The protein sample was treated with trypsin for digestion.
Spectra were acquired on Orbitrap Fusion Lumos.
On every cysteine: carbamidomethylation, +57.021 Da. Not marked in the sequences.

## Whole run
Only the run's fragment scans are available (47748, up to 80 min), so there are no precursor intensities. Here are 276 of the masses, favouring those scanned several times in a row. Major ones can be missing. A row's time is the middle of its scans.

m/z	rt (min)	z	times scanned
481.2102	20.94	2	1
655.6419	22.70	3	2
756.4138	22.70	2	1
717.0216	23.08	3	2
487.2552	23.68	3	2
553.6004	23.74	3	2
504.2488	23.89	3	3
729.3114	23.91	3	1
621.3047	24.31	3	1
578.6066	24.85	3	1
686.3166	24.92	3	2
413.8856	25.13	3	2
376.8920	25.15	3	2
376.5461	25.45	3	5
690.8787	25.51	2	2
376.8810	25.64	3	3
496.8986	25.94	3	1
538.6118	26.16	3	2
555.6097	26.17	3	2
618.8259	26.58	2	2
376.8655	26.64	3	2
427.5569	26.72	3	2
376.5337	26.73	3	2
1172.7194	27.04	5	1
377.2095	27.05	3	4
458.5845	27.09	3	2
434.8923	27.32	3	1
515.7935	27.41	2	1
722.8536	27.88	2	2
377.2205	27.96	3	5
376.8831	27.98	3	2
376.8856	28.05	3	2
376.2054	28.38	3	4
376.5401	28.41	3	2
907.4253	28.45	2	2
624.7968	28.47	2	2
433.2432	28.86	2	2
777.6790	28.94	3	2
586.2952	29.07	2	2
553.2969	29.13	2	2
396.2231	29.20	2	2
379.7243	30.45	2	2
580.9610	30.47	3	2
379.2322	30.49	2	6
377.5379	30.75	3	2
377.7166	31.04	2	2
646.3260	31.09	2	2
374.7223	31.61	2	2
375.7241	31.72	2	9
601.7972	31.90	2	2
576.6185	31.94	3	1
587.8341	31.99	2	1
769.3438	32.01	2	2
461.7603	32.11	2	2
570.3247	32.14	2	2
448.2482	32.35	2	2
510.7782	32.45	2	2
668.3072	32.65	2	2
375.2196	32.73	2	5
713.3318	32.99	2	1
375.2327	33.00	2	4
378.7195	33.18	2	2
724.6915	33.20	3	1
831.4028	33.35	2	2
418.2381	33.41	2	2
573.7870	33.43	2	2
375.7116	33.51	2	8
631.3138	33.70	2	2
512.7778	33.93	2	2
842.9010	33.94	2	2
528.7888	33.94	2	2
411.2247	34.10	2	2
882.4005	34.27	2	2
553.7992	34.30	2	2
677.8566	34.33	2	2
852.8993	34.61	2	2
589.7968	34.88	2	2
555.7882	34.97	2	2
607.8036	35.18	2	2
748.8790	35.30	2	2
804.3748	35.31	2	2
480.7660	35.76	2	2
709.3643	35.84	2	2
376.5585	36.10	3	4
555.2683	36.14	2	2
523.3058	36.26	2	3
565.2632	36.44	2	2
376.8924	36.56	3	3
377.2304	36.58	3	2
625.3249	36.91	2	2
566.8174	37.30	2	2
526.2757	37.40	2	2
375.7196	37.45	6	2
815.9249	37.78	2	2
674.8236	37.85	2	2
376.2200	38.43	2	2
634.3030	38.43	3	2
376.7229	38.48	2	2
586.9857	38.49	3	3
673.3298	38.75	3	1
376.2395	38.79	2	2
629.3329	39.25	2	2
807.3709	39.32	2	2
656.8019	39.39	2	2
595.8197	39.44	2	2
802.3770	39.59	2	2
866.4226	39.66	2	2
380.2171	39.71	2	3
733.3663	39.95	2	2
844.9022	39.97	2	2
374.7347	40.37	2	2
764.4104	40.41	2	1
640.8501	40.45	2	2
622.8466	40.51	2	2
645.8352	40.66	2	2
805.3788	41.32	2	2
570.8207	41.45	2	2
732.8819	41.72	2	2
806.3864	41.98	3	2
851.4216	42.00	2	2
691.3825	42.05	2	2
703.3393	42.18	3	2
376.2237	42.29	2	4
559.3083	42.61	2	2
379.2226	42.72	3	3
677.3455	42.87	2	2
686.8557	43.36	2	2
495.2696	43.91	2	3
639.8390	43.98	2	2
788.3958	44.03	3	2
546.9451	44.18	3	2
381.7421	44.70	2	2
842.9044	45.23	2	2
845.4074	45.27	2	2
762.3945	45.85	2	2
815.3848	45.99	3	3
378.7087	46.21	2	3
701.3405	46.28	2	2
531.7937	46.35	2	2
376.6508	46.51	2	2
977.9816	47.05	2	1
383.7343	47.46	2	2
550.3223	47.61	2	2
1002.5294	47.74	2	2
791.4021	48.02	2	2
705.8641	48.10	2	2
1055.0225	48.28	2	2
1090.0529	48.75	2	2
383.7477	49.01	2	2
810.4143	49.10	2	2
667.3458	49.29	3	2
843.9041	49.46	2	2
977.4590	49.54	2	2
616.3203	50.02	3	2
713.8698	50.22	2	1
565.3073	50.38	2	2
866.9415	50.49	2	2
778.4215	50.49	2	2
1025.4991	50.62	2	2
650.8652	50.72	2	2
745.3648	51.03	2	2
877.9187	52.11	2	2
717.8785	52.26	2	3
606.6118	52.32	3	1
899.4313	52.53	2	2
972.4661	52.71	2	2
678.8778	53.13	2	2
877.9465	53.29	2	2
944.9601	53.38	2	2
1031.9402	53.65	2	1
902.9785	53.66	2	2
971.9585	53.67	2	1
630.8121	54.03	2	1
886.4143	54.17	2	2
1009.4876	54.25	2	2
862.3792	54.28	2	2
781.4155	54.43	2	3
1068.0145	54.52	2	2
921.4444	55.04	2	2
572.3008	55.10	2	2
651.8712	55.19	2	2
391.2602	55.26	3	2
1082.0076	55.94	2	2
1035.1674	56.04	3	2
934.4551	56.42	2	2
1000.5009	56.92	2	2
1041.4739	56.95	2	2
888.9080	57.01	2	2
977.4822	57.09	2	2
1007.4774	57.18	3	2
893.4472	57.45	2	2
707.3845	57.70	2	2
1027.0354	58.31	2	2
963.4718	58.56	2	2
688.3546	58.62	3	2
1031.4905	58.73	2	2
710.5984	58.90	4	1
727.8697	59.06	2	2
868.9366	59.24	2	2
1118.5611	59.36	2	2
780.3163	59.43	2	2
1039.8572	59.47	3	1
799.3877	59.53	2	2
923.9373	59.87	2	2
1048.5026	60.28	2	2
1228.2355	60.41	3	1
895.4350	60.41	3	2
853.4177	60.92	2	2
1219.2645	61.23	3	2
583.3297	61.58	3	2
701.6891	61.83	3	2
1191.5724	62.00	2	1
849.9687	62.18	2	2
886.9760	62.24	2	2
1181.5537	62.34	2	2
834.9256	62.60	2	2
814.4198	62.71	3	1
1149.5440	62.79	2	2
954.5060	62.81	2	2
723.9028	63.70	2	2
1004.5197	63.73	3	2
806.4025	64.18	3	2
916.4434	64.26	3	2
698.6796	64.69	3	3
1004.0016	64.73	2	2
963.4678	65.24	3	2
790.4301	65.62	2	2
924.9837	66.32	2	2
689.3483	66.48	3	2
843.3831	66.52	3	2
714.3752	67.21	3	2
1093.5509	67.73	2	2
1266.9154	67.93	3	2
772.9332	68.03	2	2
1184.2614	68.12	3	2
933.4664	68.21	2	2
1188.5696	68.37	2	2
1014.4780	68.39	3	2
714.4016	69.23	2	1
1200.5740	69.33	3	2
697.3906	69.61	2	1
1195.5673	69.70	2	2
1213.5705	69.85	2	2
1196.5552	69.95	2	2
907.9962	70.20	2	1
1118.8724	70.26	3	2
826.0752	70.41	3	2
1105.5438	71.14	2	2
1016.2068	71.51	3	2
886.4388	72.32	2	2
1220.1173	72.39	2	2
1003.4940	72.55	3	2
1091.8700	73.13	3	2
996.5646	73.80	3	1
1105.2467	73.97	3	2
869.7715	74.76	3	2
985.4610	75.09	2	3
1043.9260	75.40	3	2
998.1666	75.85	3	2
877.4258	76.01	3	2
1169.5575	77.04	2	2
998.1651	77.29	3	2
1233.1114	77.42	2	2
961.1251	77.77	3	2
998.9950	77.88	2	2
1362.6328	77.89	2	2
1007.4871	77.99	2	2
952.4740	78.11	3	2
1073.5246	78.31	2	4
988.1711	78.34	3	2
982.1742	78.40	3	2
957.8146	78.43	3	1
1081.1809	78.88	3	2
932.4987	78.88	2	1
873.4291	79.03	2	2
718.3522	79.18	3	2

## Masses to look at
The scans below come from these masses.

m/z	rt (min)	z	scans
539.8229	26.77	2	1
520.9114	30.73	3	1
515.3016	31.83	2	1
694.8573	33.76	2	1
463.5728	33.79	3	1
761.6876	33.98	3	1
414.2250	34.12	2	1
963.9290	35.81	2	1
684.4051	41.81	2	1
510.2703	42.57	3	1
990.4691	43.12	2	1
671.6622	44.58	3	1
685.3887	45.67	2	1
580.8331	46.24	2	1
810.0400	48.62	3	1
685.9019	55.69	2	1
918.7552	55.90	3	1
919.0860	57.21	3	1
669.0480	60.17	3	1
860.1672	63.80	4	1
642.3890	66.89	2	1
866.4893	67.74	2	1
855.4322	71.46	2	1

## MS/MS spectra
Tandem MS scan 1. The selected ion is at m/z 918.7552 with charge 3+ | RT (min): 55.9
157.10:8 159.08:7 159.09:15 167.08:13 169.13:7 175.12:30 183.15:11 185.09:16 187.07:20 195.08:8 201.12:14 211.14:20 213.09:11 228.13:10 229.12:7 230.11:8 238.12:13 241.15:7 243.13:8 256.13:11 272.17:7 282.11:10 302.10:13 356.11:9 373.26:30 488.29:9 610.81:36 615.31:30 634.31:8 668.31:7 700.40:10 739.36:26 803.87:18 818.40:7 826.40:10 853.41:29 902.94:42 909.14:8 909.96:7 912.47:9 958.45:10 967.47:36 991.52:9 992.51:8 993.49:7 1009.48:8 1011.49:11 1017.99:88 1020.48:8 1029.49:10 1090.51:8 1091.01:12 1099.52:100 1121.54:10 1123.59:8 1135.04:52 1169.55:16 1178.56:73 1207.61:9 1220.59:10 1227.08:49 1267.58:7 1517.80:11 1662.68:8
Plausible peptides:
1. ADDPSAYTEVVEAAN(+0.98)REGNFEDVVR - 95%
Matched peaks: 157.10 [internal PS-CO]; 159.08 [a2]; 167.08 [internal PS-H2O]; 175.12 [y1]; 185.09 [internal PS]; 187.07 [b2]; 201.12 [internal EV-CO]; 213.09 [internal DP]; 229.12 [internal EV]; 238.12 [internal PSA-H2O]; 256.13 [internal PSA]; 302.10 [b3]; 373.26 [y3]; 488.29 [y4]; 610.81 [y10^2]; 668.31 [y11^2]; 739.36 [y13^2]; 803.87 [y14^2]; 853.41 [y15^2]; 902.94 [y16^2]; 967.47 [y17^2]; 1009.48 [y18-NH3^2]; 1017.99 [y18^2]; 1090.51 [y19-H2O^2]; 1091.01 [y19-NH3^2]; 1099.52 [y19^2]; 1135.04 [y20^2]; 1169.55 [y21-H2O^2]; 1178.56 [y21^2]; 1220.59 [y10]; 1227.08 [y22^2]

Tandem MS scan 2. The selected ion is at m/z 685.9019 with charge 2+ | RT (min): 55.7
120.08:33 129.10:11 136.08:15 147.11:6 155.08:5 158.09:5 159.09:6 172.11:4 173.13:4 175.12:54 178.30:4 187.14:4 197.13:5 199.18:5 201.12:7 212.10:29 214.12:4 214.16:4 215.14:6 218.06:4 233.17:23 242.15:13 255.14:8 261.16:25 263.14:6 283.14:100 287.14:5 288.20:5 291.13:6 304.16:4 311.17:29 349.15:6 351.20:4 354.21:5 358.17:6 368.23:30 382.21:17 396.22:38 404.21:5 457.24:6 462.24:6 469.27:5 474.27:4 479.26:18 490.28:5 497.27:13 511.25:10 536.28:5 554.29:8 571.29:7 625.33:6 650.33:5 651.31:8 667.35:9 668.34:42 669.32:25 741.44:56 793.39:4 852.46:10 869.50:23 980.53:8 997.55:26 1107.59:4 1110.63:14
Plausible peptides:
1. LFIQQPAWVLR - 99%
Matched peaks: 120.08 [F immonium]; 158.09 [y1-NH3]; 159.09 [W immonium]; 175.12 [y1]; 233.17 [a2]; 261.16 [b2]; 288.20 [y2]; 741.44 [y6]; 869.50 [y7]; 980.53 [y8-NH3]; 997.55 [y8]; 1110.63 [y9]

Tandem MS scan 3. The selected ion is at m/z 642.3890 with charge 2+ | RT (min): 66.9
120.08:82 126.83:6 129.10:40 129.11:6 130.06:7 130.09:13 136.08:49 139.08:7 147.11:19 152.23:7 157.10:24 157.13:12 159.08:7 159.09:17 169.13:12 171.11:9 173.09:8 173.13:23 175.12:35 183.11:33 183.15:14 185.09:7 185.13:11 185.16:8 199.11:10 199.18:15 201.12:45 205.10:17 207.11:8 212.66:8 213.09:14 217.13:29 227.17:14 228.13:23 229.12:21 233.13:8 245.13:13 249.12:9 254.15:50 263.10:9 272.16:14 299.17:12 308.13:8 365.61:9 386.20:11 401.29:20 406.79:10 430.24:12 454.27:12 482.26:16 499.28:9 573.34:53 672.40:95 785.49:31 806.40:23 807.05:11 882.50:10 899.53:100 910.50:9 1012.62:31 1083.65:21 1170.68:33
Plausible peptides:
1. ISALNIVGDLLR - 99%
Matched peaks: 129.10 [internal VG-CO]; 157.10 [internal VG]; 157.13 [internal AL-CO]; 159.08 [internal SA]; 173.13 [a2]; 175.12 [y1]; 183.11 [b2-H2O]; 185.13 [internal AL]; 199.18 [internal LL-CO]; 201.12 [b2]; 227.17 [internal LL]; 228.13 [internal LN]; 229.12 [internal DL]; 254.15 [b3-H2O]; 272.16 [b3]; 299.17 [internal ALN]; 386.20 [internal SALN]; 401.29 [y3]; 482.26 [b5-NH3]; 499.28 [b5]; 573.34 [y5]; 672.40 [y6]; 785.49 [y7]; 882.50 [y8-NH3]; 899.53 [y8]; 1012.62 [y9]; 1083.65 [y10]; 1170.68 [y11]

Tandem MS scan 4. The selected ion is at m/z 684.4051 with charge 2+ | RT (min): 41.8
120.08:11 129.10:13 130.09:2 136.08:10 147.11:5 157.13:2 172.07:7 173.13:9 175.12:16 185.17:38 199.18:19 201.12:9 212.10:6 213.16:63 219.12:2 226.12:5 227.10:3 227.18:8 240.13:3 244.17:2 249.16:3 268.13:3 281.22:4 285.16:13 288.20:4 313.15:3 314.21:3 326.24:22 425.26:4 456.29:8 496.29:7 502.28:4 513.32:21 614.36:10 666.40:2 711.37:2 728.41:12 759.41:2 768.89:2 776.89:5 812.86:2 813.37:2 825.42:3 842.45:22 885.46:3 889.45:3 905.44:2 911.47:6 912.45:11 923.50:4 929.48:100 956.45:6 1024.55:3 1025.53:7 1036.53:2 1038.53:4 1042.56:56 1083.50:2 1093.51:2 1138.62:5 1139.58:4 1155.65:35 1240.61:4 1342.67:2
Plausible peptides:
1. LVIISNNTPQLR - 99%
Matched peaks: 173.13 [internal IS-CO]; 175.12 [y1]; 185.17 [a2]; 199.18 [internal II-CO]; 201.12 [internal IS]; 213.16 [b2]; 226.12 [internal PQ]; 227.18 [internal II]; 288.20 [y2]; 313.15 [internal NTP]; 314.21 [internal IIS]; 326.24 [b3]; 496.29 [y4-NH3]; 513.32 [y4]; 614.36 [y5]; 711.37 [y6-NH3]; 728.41 [y6]; 825.42 [y7-NH3]; 842.45 [y7]; 911.47 [y8-H2O]; 912.45 [y8-NH3]; 929.48 [y8]; 1024.55 [y9-H2O]; 1025.53 [y9-NH3]; 1042.56 [y9]; 1138.62 [y10-NH3]; 1155.65 [y10]

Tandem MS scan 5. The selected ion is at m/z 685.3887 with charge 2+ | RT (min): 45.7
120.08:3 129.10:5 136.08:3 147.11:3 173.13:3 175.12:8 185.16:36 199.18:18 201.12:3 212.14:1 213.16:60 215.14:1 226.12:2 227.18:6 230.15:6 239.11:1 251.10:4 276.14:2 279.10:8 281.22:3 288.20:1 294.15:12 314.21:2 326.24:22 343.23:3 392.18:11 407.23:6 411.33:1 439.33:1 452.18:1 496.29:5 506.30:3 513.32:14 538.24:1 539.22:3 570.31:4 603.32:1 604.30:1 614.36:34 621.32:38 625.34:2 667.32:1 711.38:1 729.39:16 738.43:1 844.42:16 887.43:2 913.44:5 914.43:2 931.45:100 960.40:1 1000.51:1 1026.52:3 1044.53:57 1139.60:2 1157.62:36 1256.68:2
Relative to scan 4, the neutral mass is about 1.97 Da heavier. Recurring here: scan 4's b2, b3, y1, y2, y4 and y5. Moved by the same mass: that scan's y7 to 844.42, y8 to 931.45, y9 to 1044.53, y10 to 1157.62.
Plausible peptides:
1. LVIISN(+0.98)N(+0.98)TPQLR - 99%
Matched peaks: 173.13 [internal IS-CO]; 175.12 [y1]; 185.16 [a2]; 199.18 [internal II-CO]; 201.12 [internal IS]; 213.16 [b2]; 226.12 [internal PQ]; 227.18 [internal II]; 288.20 [y2]; 314.21 [internal IIS]; 326.24 [b3]; 411.33 [a4]; 439.33 [b4]; 496.29 [y4-NH3]; 513.32 [y4]; 614.36 [y5]; 711.38 [y6-H2O]; 729.39 [y6]; 844.42 [y7]; 913.44 [y8-H2O]; 931.45 [y8]; 1026.52 [y9-H2O]; 1044.53 [y9]; 1139.60 [y10-H2O]; 1157.62 [y10]; 1256.68 [y11]

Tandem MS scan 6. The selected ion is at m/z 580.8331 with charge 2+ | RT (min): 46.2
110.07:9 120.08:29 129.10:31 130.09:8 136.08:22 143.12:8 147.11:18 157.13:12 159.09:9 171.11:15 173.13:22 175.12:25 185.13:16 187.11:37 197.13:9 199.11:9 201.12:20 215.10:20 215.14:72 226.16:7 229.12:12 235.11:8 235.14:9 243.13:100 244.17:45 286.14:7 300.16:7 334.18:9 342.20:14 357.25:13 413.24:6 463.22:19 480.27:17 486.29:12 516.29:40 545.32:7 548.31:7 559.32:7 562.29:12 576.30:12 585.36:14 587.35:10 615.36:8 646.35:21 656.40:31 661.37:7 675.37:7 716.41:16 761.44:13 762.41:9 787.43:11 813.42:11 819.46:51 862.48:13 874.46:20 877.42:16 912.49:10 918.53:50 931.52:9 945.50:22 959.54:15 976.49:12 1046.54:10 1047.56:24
Plausible peptides:
1. IEVYAVELPK - 99%
Matched peaks: 129.10 [y1-H2O]; 130.09 [y1-NH3]; 136.08 [Y immonium]; 143.12 [internal AV-CO]; 147.11 [y1]; 171.11 [internal AV]; 201.12 [internal EV-CO]; 215.14 [a2]; 226.16 [y2-H2O]; 229.12 [internal EV]; 235.11 [internal YA]; 243.13 [b2]; 244.17 [y2]; 300.16 [internal AVE]; 334.18 [internal VYA]; 342.20 [b3]; 357.25 [y3]; 413.24 [internal AVEL]; 463.22 [internal EVYA]; 486.29 [y4]; 548.31 [a5]; 576.30 [b5]; 585.36 [y5]; 656.40 [y6]; 675.37 [b6]; 819.46 [y7]; 918.53 [y8]
Probable second peptide in the scan: DVASAEALLDR [z=2] - 175.12 [y1]; 215.10 [b2]; 286.14 [b3]; 587.35 [y5]; 787.43 [y7]; 874.46 [y8]; 945.50 [y9]

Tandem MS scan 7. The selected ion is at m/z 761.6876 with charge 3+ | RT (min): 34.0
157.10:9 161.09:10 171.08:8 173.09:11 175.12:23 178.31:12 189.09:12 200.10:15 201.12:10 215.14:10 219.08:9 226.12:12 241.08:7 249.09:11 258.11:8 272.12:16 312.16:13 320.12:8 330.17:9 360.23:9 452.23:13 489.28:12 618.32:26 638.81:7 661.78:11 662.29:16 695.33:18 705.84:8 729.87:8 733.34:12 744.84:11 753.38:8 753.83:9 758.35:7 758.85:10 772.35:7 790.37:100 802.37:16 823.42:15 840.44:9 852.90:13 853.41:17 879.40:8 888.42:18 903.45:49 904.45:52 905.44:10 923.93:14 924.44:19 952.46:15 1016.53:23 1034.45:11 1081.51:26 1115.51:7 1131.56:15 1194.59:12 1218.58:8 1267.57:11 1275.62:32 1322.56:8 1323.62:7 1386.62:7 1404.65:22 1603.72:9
Plausible peptides:
1. TSTM(+15.99)AATAQEGSDLLGDEERGK - 99%
Matched peaks: 161.09 [a2]; 171.08 [b2-H2O]; 173.09 [internal AT]; 189.09 [b2]; 200.10 [internal AQ]; 219.08 [internal M(+15.99)A]; 249.09 [internal TM(+15.99)]; 258.11 [internal QE]; 272.12 [b3-H2O]; 320.12 [internal TM(+15.99)A]; 360.23 [y3]; 452.23 [y8^2]; 489.28 [y4]; 618.32 [y5]; 662.29 [b7-H2O]; 758.35 [y14-NH3^2]; 758.85 [y14-NH3^2 13C]; 772.35 [y7-H2O]; 790.37 [y7]; 802.37 [y15^2]; 852.90 [y16^2]; 853.41 [y16^2 13C]; 888.42 [y17^2]; 903.45 [y8]; 904.45 [y8 13C]; 923.93 [y18^2]; 924.44 [y18^2 13C]; 1016.53 [y9]; 1131.56 [y10]; 1218.58 [y11]; 1275.62 [y12]; 1404.65 [y13]

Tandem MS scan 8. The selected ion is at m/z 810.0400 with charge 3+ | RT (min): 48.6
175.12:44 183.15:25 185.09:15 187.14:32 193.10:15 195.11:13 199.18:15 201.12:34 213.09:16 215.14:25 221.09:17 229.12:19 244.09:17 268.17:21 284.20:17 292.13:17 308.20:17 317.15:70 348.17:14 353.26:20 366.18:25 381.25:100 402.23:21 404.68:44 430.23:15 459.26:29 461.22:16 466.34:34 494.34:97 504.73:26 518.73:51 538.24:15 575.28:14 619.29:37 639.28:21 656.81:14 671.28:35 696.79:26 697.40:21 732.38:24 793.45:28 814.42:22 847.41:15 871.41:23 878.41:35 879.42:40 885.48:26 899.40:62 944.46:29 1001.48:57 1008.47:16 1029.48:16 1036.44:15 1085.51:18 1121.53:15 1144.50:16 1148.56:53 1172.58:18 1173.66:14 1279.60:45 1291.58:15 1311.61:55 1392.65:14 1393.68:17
Plausible peptides:
1. N(+0.98)IHGDTPYHIMFGPDICGPGTK - 98%
Matched peaks: 201.12 [a2]; 229.12 [b2]; 348.17 [b3-H2O]; 366.18 [b3]; 402.23 [y4]; 459.26 [y5]; 518.73 [b9^2]; 538.24 [b5]; 575.28 [b10^2]; 619.29 [y6]; 639.28 [b6]; 732.38 [y7]; 847.41 [y8]; 871.41 [a8]; 899.40 [b8]; 944.46 [y9]; 1001.48 [y10]; 1008.47 [a9]; 1036.44 [b9]; 1148.56 [y11]; 1279.60 [y12]

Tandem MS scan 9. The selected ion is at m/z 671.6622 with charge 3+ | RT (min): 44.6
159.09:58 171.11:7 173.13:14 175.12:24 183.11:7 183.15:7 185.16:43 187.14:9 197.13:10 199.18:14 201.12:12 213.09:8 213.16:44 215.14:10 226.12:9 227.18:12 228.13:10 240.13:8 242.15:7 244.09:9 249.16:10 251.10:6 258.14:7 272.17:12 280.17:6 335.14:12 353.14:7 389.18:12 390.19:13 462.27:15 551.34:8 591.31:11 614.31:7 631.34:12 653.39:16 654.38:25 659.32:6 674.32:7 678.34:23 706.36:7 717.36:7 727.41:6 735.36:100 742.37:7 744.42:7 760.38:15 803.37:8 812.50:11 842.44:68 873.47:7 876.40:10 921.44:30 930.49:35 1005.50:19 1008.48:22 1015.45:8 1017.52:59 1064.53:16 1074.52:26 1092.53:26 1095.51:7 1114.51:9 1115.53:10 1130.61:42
Plausible peptides:
1. ALRLDTGN(+0.98)YSWGSESVTR - 98%
Matched peaks: 159.09 [W immonium]; 173.13 [internal VT-CO]; 175.12 [y1]; 183.11 [internal VT-H2O]; 201.12 [internal VT]; 251.10 [internal YS]; 462.27 [y4]; 551.34 [b5-H2O]; 591.31 [y5]; 659.32 [b12-H2O^2]; 678.34 [y6]; 717.36 [y7-H2O]; 727.41 [b7]; 735.36 [y7]; 842.44 [b8]; 921.44 [y8]; 1005.50 [b9]; 1008.48 [y9]; 1064.53 [a10]; 1074.52 [b10-H2O]; 1092.53 [b10]

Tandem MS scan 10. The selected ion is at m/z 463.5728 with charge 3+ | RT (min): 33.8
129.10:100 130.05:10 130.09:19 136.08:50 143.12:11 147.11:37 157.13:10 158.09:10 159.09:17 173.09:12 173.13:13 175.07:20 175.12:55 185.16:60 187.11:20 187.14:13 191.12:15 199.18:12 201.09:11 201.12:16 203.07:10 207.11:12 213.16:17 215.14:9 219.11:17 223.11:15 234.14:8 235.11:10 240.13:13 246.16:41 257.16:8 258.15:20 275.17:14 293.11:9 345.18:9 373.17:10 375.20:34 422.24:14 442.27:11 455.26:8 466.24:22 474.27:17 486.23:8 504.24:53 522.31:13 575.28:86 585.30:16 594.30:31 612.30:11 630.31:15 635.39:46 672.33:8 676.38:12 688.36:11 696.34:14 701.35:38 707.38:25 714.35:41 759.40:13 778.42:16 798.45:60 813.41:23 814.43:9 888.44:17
Plausible peptides:
1. DSGIKEALAEEAR - 75%
2. DSGIKEAIAEEAR - 25%
Leucine and isoleucine cannot be told apart here.
Matched peaks for the first candidate: 158.09 [y1-NH3]; 175.07 [a2]; 175.12 [y1]; 203.07 [b2]; 240.13 [internal SGI-H2O]; 246.16 [y2]; 258.15 [internal SGI]; 345.18 [a4]; 373.17 [b4]; 375.20 [y3]; 442.27 [internal IKEA]; 486.23 [y4-H2O]; 504.24 [y4]; 575.28 [y5]; 612.30 [b6-H2O]; 630.31 [b6]; 688.36 [y6]; 701.35 [b7]; 759.40 [y7]; 814.43 [b8]; 888.44 [y8]

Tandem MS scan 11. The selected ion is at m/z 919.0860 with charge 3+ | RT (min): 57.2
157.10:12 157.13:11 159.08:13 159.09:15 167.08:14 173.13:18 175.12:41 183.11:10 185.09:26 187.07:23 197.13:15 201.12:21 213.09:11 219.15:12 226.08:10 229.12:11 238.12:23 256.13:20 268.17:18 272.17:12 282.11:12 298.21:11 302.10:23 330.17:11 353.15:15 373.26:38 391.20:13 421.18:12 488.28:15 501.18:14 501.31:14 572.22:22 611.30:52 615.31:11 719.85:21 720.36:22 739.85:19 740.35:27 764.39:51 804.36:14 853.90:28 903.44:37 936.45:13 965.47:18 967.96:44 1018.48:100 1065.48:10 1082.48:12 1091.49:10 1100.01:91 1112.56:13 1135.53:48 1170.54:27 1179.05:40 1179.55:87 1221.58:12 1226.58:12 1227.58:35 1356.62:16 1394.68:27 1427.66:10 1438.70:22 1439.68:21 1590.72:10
Relative to scan 1, the neutral mass is about 0.99 Da heavier. Shared peaks include that scan's b2, b3, y1, y3 and y4. Shifted by that mass, divided by the ion's charge: scan 1's y10 to 1221.58, y10^2 to 611.30, y13^2 to 739.85, y14^2 to 804.36, y15^2 to 853.90.
Plausible peptides:
1. ADDPSAYTEVVEAAN(+0.98)REGN(+0.98)FEDVVR - 99%
Matched peaks: 157.10 [internal PS-CO]; 159.08 [a2]; 167.08 [internal PS-H2O]; 175.12 [y1]; 185.09 [internal PS]; 187.07 [b2]; 201.12 [internal EV-CO]; 213.09 [internal DP]; 229.12 [internal EV]; 238.12 [internal PSA-H2O]; 256.13 [internal PSA]; 302.10 [b3]; 330.17 [internal TEV]; 373.26 [y3]; 488.28 [y4]; 611.30 [y10^2]; 739.85 [y13^2]; 740.35 [y13^2 13C]; 764.39 [y6]; 804.36 [y14^2]; 853.90 [y15^2]; 903.44 [y16^2]; 936.45 [y8]; 967.96 [y17^2]; 1018.48 [y18^2]; 1065.48 [y9]; 1091.49 [y19-NH3^2]; 1100.01 [y19^2]; 1135.53 [y20^2]; 1170.54 [y21-NH3^2]; 1179.05 [y21^2]; 1179.55 [y21^2 13C]; 1221.58 [y10]; 1227.58 [y22^2]

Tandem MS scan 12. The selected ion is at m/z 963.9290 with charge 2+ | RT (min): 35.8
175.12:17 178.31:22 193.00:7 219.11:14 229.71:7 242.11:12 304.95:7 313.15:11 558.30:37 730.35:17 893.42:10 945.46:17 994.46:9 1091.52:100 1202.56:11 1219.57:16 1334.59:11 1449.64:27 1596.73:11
Plausible peptides:
1. TGTAFN(+0.98)N(+0.98)QPTYGDNPTAR - 95%
Matched peaks: 175.12 [y1]; 219.11 [internal AF]; 242.11 [b3-H2O]; 313.15 [b4-H2O]; 558.30 [y5]; 730.35 [y7]; 893.42 [y8]; 994.46 [y9]; 1091.52 [y10]; 1202.56 [y11-NH3]; 1219.57 [y11]; 1334.59 [y12]; 1449.64 [y13]

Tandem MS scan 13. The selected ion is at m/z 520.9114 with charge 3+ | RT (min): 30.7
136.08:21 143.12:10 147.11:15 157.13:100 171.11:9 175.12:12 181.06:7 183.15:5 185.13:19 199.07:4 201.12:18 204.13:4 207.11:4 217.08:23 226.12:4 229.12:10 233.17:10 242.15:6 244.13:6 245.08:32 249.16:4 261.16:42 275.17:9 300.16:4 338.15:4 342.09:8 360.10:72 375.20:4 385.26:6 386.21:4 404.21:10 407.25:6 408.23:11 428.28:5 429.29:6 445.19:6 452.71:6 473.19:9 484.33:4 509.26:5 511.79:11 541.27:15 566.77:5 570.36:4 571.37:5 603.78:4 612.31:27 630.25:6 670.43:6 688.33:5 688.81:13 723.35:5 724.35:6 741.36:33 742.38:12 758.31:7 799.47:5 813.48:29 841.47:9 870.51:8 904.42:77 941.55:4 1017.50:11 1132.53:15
Plausible peptides:
1. AIDEDIYEAHEGAK - 99%
Matched peaks: 136.08 [Y immonium]; 147.11 [y1]; 157.13 [a2]; 185.13 [b2]; 201.12 [y2-NH3]; 217.08 [internal DE-CO]; 229.12 [internal ID]; 245.08 [internal DE]; 275.17 [y3]; 300.16 [b3]; 338.15 [internal EAH]; 342.09 [internal DED-H2O]; 360.10 [internal DED]; 386.21 [y4-H2O]; 404.21 [y4]; 452.71 [y8^2]; 473.19 [internal IDED]; 509.26 [y9^2]; 541.27 [y5]; 566.77 [y10^2]; 612.31 [y6]; 723.35 [y7-H2O]; 741.36 [y7]; 904.42 [y8]; 1017.50 [y9]; 1132.53 [y10]

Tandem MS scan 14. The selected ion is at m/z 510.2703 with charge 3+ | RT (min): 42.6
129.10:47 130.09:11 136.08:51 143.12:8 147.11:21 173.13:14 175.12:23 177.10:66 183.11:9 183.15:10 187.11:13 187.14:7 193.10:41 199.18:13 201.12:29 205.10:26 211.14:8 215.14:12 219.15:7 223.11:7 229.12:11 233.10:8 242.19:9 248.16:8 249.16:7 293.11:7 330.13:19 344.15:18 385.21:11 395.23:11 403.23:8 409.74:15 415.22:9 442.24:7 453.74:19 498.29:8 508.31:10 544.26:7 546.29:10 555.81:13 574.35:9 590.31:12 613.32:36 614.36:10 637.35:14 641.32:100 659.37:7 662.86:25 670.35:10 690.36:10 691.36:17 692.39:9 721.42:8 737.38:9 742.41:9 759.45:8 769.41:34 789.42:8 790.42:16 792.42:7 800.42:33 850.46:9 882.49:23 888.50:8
Plausible peptides:
1. GFVDDIIKPHMTR - 99%
Matched peaks: 175.12 [y1]; 177.10 [a2]; 205.10 [b2]; 330.13 [internal VDD]; 344.15 [internal DDI]; 385.21 [y6^2]; 498.29 [y8^2]; 544.26 [y4]; 555.81 [y9^2]; 613.32 [y10^2]; 641.32 [y5]; 662.86 [y11^2]; 769.41 [y6]; 882.49 [y7]

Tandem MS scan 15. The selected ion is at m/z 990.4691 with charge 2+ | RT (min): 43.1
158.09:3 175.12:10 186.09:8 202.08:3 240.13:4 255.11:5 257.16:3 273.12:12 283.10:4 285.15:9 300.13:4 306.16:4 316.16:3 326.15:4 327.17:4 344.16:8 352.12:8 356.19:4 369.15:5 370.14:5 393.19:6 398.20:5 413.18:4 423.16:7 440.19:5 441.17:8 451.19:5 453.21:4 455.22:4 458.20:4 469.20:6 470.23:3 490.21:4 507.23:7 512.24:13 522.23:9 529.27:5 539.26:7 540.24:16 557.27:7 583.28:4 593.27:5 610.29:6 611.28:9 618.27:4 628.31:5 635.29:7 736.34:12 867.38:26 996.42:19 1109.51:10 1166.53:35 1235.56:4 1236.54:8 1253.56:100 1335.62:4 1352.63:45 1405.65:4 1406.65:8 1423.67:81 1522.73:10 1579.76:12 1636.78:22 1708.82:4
Plausible peptides:
1. ASNAGGVAVSGLEM(+15.99)TQ(+0.98)N(+0.98)SLR - 90%
Matched peaks: 158.09 [y1-NH3]; 175.12 [y1]; 186.09 [internal NA]; 202.08 [internal SN]; 255.11 [b3-H2O]; 273.12 [b3]; 285.15 [internal AGGV]; 300.13 [internal NAGG]; 316.16 [a4]; 326.15 [b4-H2O]; 344.16 [b4]; 440.19 [b6-H2O]; 441.17 [b6-NH3]; 529.27 [a7]; 539.26 [b7-H2O]; 540.24 [b7-NH3]; 557.27 [b7]; 610.29 [b8-H2O]; 628.31 [b8]; 867.38 [y7]; 996.42 [y8]; 1109.51 [y9]; 1166.53 [y10]; 1235.56 [y11-H2O]; 1236.54 [y11-NH3]; 1253.56 [y11]; 1352.63 [y12]; 1405.65 [y13-H2O]; 1406.65 [y13-NH3]; 1423.67 [y13]; 1522.73 [y14]; 1579.76 [y15]; 1636.78 [y16]

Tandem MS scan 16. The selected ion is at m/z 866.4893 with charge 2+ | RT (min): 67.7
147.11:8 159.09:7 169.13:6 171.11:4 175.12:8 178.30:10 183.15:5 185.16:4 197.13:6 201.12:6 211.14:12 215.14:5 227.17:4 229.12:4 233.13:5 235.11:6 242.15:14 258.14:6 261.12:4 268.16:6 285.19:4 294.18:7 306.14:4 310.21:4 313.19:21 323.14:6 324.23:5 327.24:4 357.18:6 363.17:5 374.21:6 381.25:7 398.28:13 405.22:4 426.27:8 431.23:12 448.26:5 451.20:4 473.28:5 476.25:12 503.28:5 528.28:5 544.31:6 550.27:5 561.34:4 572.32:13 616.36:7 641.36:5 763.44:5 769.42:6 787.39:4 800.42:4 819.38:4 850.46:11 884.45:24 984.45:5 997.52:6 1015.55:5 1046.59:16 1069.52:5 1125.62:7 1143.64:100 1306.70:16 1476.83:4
Plausible peptides:
1. AALGLYPPVSFLQDLK - 99%
Matched peaks: 147.11 [y1]; 169.13 [internal PV-CO]; 171.11 [internal LG]; 197.13 [internal PV]; 201.12 [internal DL-CO]; 229.12 [internal DL]; 233.13 [internal YP-CO]; 235.11 [internal SF]; 242.15 [internal LQ]; 261.12 [internal YP]; 285.19 [a4]; 294.18 [internal PPV]; 313.19 [b4]; 357.18 [internal LQD]; 374.21 [internal LYP]; 398.28 [a5]; 426.27 [b5]; 431.23 [internal GLYP]; 476.25 [internal SFLQ]; 503.28 [y4]; 528.28 [internal PPVSF]; 544.31 [internal PVSFL]; 572.32 [y10^2]; 616.36 [y5]; 641.36 [internal PPVSFL]; 763.44 [y6]; 850.46 [y7]; 1046.59 [y9]; 1125.62 [y10-H2O]; 1143.64 [y10]; 1306.70 [y11]; 1476.83 [y13]

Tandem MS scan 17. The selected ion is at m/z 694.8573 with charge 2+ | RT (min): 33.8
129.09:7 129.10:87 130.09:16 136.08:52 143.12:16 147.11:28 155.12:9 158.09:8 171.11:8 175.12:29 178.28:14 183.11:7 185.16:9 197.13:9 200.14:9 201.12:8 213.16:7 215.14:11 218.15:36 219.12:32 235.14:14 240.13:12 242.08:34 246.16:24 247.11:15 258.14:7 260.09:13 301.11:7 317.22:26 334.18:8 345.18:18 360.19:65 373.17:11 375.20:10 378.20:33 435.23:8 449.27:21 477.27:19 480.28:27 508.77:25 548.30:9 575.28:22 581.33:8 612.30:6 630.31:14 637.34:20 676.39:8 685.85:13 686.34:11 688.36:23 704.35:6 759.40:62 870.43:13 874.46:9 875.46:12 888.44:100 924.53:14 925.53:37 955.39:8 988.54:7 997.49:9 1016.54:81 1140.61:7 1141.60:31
Plausible peptides:
1. DSGIKEALAEEAR - 75%
2. DSGIKEAIAEEAR - 25%
Leucine and isoleucine cannot be told apart here.
Matched peaks for the first candidate: 158.09 [y1-NH3]; 175.12 [y1]; 240.13 [internal SGI-H2O]; 242.08 [b3-H2O]; 246.16 [y2]; 258.14 [internal SGI]; 260.09 [b3]; 345.18 [a4]; 373.17 [b4]; 375.20 [y3]; 508.77 [y9^2]; 575.28 [y5]; 612.30 [b6-H2O]; 630.31 [b6]; 637.34 [y12^2]; 685.85 [p-H2O^2]; 686.34 [p-NH3^2]; 688.36 [y6]; 759.40 [y7]; 870.43 [y8-H2O]; 888.44 [y8]; 997.49 [b10-NH3]; 1016.54 [y9]

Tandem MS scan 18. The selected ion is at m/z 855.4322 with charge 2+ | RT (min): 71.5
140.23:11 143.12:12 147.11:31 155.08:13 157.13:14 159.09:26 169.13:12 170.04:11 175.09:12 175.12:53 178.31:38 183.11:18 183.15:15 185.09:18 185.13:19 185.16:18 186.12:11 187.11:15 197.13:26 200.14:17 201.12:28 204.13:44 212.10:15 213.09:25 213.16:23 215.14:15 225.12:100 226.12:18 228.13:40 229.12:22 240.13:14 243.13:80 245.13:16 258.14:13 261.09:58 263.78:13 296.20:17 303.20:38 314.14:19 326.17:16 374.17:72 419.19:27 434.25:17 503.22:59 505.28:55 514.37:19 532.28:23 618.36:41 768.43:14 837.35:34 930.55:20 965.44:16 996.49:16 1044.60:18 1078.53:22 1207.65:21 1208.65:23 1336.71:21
Plausible peptides:
1. (+42.01)-SIMEYNGAAIIAMVGK - 99%
Matched peaks: 147.11 [y1]; 157.13 [internal AI-CO]; 185.13 [internal AI]; 186.12 [y2-H2O]; 187.11 [y2-NH3]; 204.13 [y2]; 215.14 [a2]; 225.12 [b2-H2O]; 243.13 [b2]; 245.13 [internal IM]; 261.09 [internal ME]; 303.20 [y3]; 374.17 [b3]; 434.25 [y4]; 503.22 [b4]; 505.28 [y5]; 618.36 [y6]; 837.35 [b7]; 930.55 [y10]; 1044.60 [y11]; 1207.65 [y12]; 1208.65 [y12 13C]; 1336.71 [y13]

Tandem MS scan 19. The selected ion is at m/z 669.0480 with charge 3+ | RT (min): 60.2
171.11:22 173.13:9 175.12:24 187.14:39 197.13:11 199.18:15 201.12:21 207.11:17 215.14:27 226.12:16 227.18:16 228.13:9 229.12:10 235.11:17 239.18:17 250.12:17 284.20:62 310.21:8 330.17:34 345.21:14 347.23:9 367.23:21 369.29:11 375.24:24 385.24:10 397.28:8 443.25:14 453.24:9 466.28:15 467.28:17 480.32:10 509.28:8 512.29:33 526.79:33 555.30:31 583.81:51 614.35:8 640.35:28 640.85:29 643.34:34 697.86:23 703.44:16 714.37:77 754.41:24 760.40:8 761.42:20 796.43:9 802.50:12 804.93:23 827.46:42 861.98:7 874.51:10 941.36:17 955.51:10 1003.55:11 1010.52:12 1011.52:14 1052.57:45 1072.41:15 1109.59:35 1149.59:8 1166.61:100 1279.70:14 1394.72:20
Plausible peptides:
1. LGLLTLDLGGPQLAMHSIR - 99%
Matched peaks: 171.11 [b2]; 173.13 [internal SI-CO]; 175.12 [y1]; 187.14 [internal LT-CO]; 197.13 [internal LT-H2O]; 199.18 [internal LL-CO]; 201.12 [internal SI]; 215.14 [internal LT]; 226.12 [internal PQ]; 227.18 [internal LL]; 228.13 [internal LGG]; 229.12 [internal LD]; 284.20 [b3]; 330.17 [internal TLD]; 369.29 [a4]; 375.24 [y3]; 385.24 [internal GLLT]; 397.28 [b4]; 443.25 [internal LTLD]; 480.32 [b5-H2O]; 512.29 [y4]; 526.79 [y9^2]; 555.30 [y10^2]; 583.81 [y11^2]; 640.35 [y12^2]; 640.85 [y12^2 13C]; 643.34 [y5]; 697.86 [y13^2]; 714.37 [y6]; 754.41 [y14^2]; 804.93 [y15^2]; 827.46 [y7]; 955.51 [y8]; 1052.57 [y9]; 1109.59 [y10]; 1149.59 [y11-NH3]; 1166.61 [y11]; 1279.70 [y12]; 1394.72 [y13]

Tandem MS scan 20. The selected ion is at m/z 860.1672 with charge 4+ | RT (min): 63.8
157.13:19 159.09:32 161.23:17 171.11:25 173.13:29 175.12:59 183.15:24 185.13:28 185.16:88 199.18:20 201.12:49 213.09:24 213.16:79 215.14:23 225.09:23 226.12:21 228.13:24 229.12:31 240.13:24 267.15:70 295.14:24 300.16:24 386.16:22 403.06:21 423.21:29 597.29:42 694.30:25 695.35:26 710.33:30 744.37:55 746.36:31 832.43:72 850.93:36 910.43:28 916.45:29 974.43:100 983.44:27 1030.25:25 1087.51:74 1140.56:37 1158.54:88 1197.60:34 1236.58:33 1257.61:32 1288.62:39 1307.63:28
Plausible peptides: unidentified

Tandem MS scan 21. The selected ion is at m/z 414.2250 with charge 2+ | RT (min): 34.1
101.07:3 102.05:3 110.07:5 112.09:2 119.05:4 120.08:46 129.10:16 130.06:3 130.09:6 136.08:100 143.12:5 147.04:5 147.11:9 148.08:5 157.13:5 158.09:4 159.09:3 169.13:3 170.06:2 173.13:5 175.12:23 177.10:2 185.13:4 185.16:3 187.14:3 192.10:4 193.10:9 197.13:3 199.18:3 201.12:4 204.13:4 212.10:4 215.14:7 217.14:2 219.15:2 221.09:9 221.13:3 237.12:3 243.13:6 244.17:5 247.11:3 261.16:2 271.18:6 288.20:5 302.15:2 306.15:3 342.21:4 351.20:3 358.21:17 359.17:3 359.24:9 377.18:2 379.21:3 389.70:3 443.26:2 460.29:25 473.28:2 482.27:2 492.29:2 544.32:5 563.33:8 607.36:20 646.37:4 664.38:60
Plausible peptides:
1. YGFTAIR - 95%
Matched peaks: 112.09 [R-NH3 immonium]; 120.08 [F immonium]; 136.08 [Y immonium]; 157.13 [internal AI-CO]; 158.09 [y1-NH3]; 175.12 [y1]; 185.13 [internal AI]; 193.10 [a2]; 221.09 [b2]; 271.18 [y2-NH3]; 288.20 [y2]; 306.15 [internal GFT]; 342.21 [y3-NH3]; 359.24 [y3]; 377.18 [internal GFTA]; 443.26 [y4-NH3]; 460.29 [y4]; 607.36 [y5]; 646.37 [y6-H2O]; 664.38 [y6]

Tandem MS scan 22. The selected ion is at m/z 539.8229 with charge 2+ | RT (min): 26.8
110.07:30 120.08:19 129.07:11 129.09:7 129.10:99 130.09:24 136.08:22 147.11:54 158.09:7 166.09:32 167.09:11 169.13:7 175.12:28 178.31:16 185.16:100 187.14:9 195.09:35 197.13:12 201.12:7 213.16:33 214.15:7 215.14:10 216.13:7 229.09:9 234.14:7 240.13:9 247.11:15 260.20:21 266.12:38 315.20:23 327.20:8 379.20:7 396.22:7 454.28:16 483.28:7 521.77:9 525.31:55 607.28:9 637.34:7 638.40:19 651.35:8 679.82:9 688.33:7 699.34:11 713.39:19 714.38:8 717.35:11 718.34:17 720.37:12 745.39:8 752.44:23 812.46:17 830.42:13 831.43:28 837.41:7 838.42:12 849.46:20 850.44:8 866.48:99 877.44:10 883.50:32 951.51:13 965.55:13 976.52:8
Plausible peptides:
1. LVNNIAGHLK - 99%
Matched peaks: 110.07 [H immonium]; 129.07 [internal AG]; 129.10 [y1-H2O]; 130.09 [y1-NH3]; 147.11 [y1]; 167.09 [internal GH-CO]; 185.16 [a2]; 195.09 [internal GH]; 213.16 [b2]; 229.09 [internal NN]; 260.20 [y2]; 266.12 [internal AGH]; 327.20 [b3]; 454.28 [y4]; 483.28 [y9^2]; 525.31 [y5]; 638.40 [y6]; 752.44 [y7]; 849.46 [y8-NH3]; 866.48 [y8]; 965.55 [y9]

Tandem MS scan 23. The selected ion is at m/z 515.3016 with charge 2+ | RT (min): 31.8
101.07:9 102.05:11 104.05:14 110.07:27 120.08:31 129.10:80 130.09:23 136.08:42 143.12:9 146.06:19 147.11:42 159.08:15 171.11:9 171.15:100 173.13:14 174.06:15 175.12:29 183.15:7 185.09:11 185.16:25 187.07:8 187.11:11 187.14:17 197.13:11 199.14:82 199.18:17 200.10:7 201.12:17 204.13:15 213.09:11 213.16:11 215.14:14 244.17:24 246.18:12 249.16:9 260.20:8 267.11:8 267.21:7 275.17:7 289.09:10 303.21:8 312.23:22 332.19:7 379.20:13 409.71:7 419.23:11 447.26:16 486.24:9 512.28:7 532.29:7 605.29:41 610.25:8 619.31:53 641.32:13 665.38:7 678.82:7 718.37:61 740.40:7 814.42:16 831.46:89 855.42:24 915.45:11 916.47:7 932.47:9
Plausible peptides:
1. VVLLGESGAGK - 99%
Matched peaks: 102.05 [E immonium]; 129.10 [y1-H2O]; 130.09 [y1-NH3]; 143.12 [internal LG-CO]; 147.11 [y1]; 159.08 [internal GE-CO]; 171.11 [internal LG]; 171.15 [a2]; 185.16 [internal VL-CO]; 187.07 [internal GE]; 187.11 [y2-NH3]; 199.14 [b2]; 204.13 [y2]; 213.16 [internal VL]; 275.17 [y3]; 312.23 [b3]; 332.19 [y4]; 419.23 [y5]; 605.29 [y7]; 718.37 [y8]; 831.46 [y9]

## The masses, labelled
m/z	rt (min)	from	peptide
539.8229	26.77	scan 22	LVNNIAGHLK
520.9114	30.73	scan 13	AIDEDIYEAHEGAK
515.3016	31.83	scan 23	VVLLGESGAGK
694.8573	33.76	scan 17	DSGIKEALAEEAR (I or L uncertain)
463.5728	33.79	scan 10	DSGIKEALAEEAR (I or L uncertain)
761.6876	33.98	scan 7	TSTM(+15.99)AATAQEGSDLLGDEERGK
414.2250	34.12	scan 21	YGFTAIR
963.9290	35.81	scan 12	TGTAFN(+0.98)N(+0.98)QPTYGDNPTAR
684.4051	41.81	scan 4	LVIISNNTPQLR
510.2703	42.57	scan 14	GFVDDIIKPHMTR
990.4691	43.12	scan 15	ASNAGGVAVSGLEM(+15.99)TQ(+0.98)N(+0.98)SLR
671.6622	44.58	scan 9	ALRLDTGN(+0.98)YSWGSESVTR
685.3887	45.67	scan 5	LVIISN(+0.98)N(+0.98)TPQLR
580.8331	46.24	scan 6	IEVYAVELPK
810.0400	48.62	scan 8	N(+0.98)IHGDTPYHIMFGPDICGPGTK
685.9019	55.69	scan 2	LFIQQPAWVLR
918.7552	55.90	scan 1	ADDPSAYTEVVEAAN(+0.98)REGNFEDVVR
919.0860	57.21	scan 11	ADDPSAYTEVVEAAN(+0.98)REGN(+0.98)FEDVVR
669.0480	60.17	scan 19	LGLLTLDLGGPQLAMHSIR
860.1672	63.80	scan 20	unassigned
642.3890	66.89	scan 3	ISALNIVGDLLR
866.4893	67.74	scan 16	AALGLYPPVSFLQDLK
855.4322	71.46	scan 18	(+42.01)-SIMEYNGAAIIAMVGK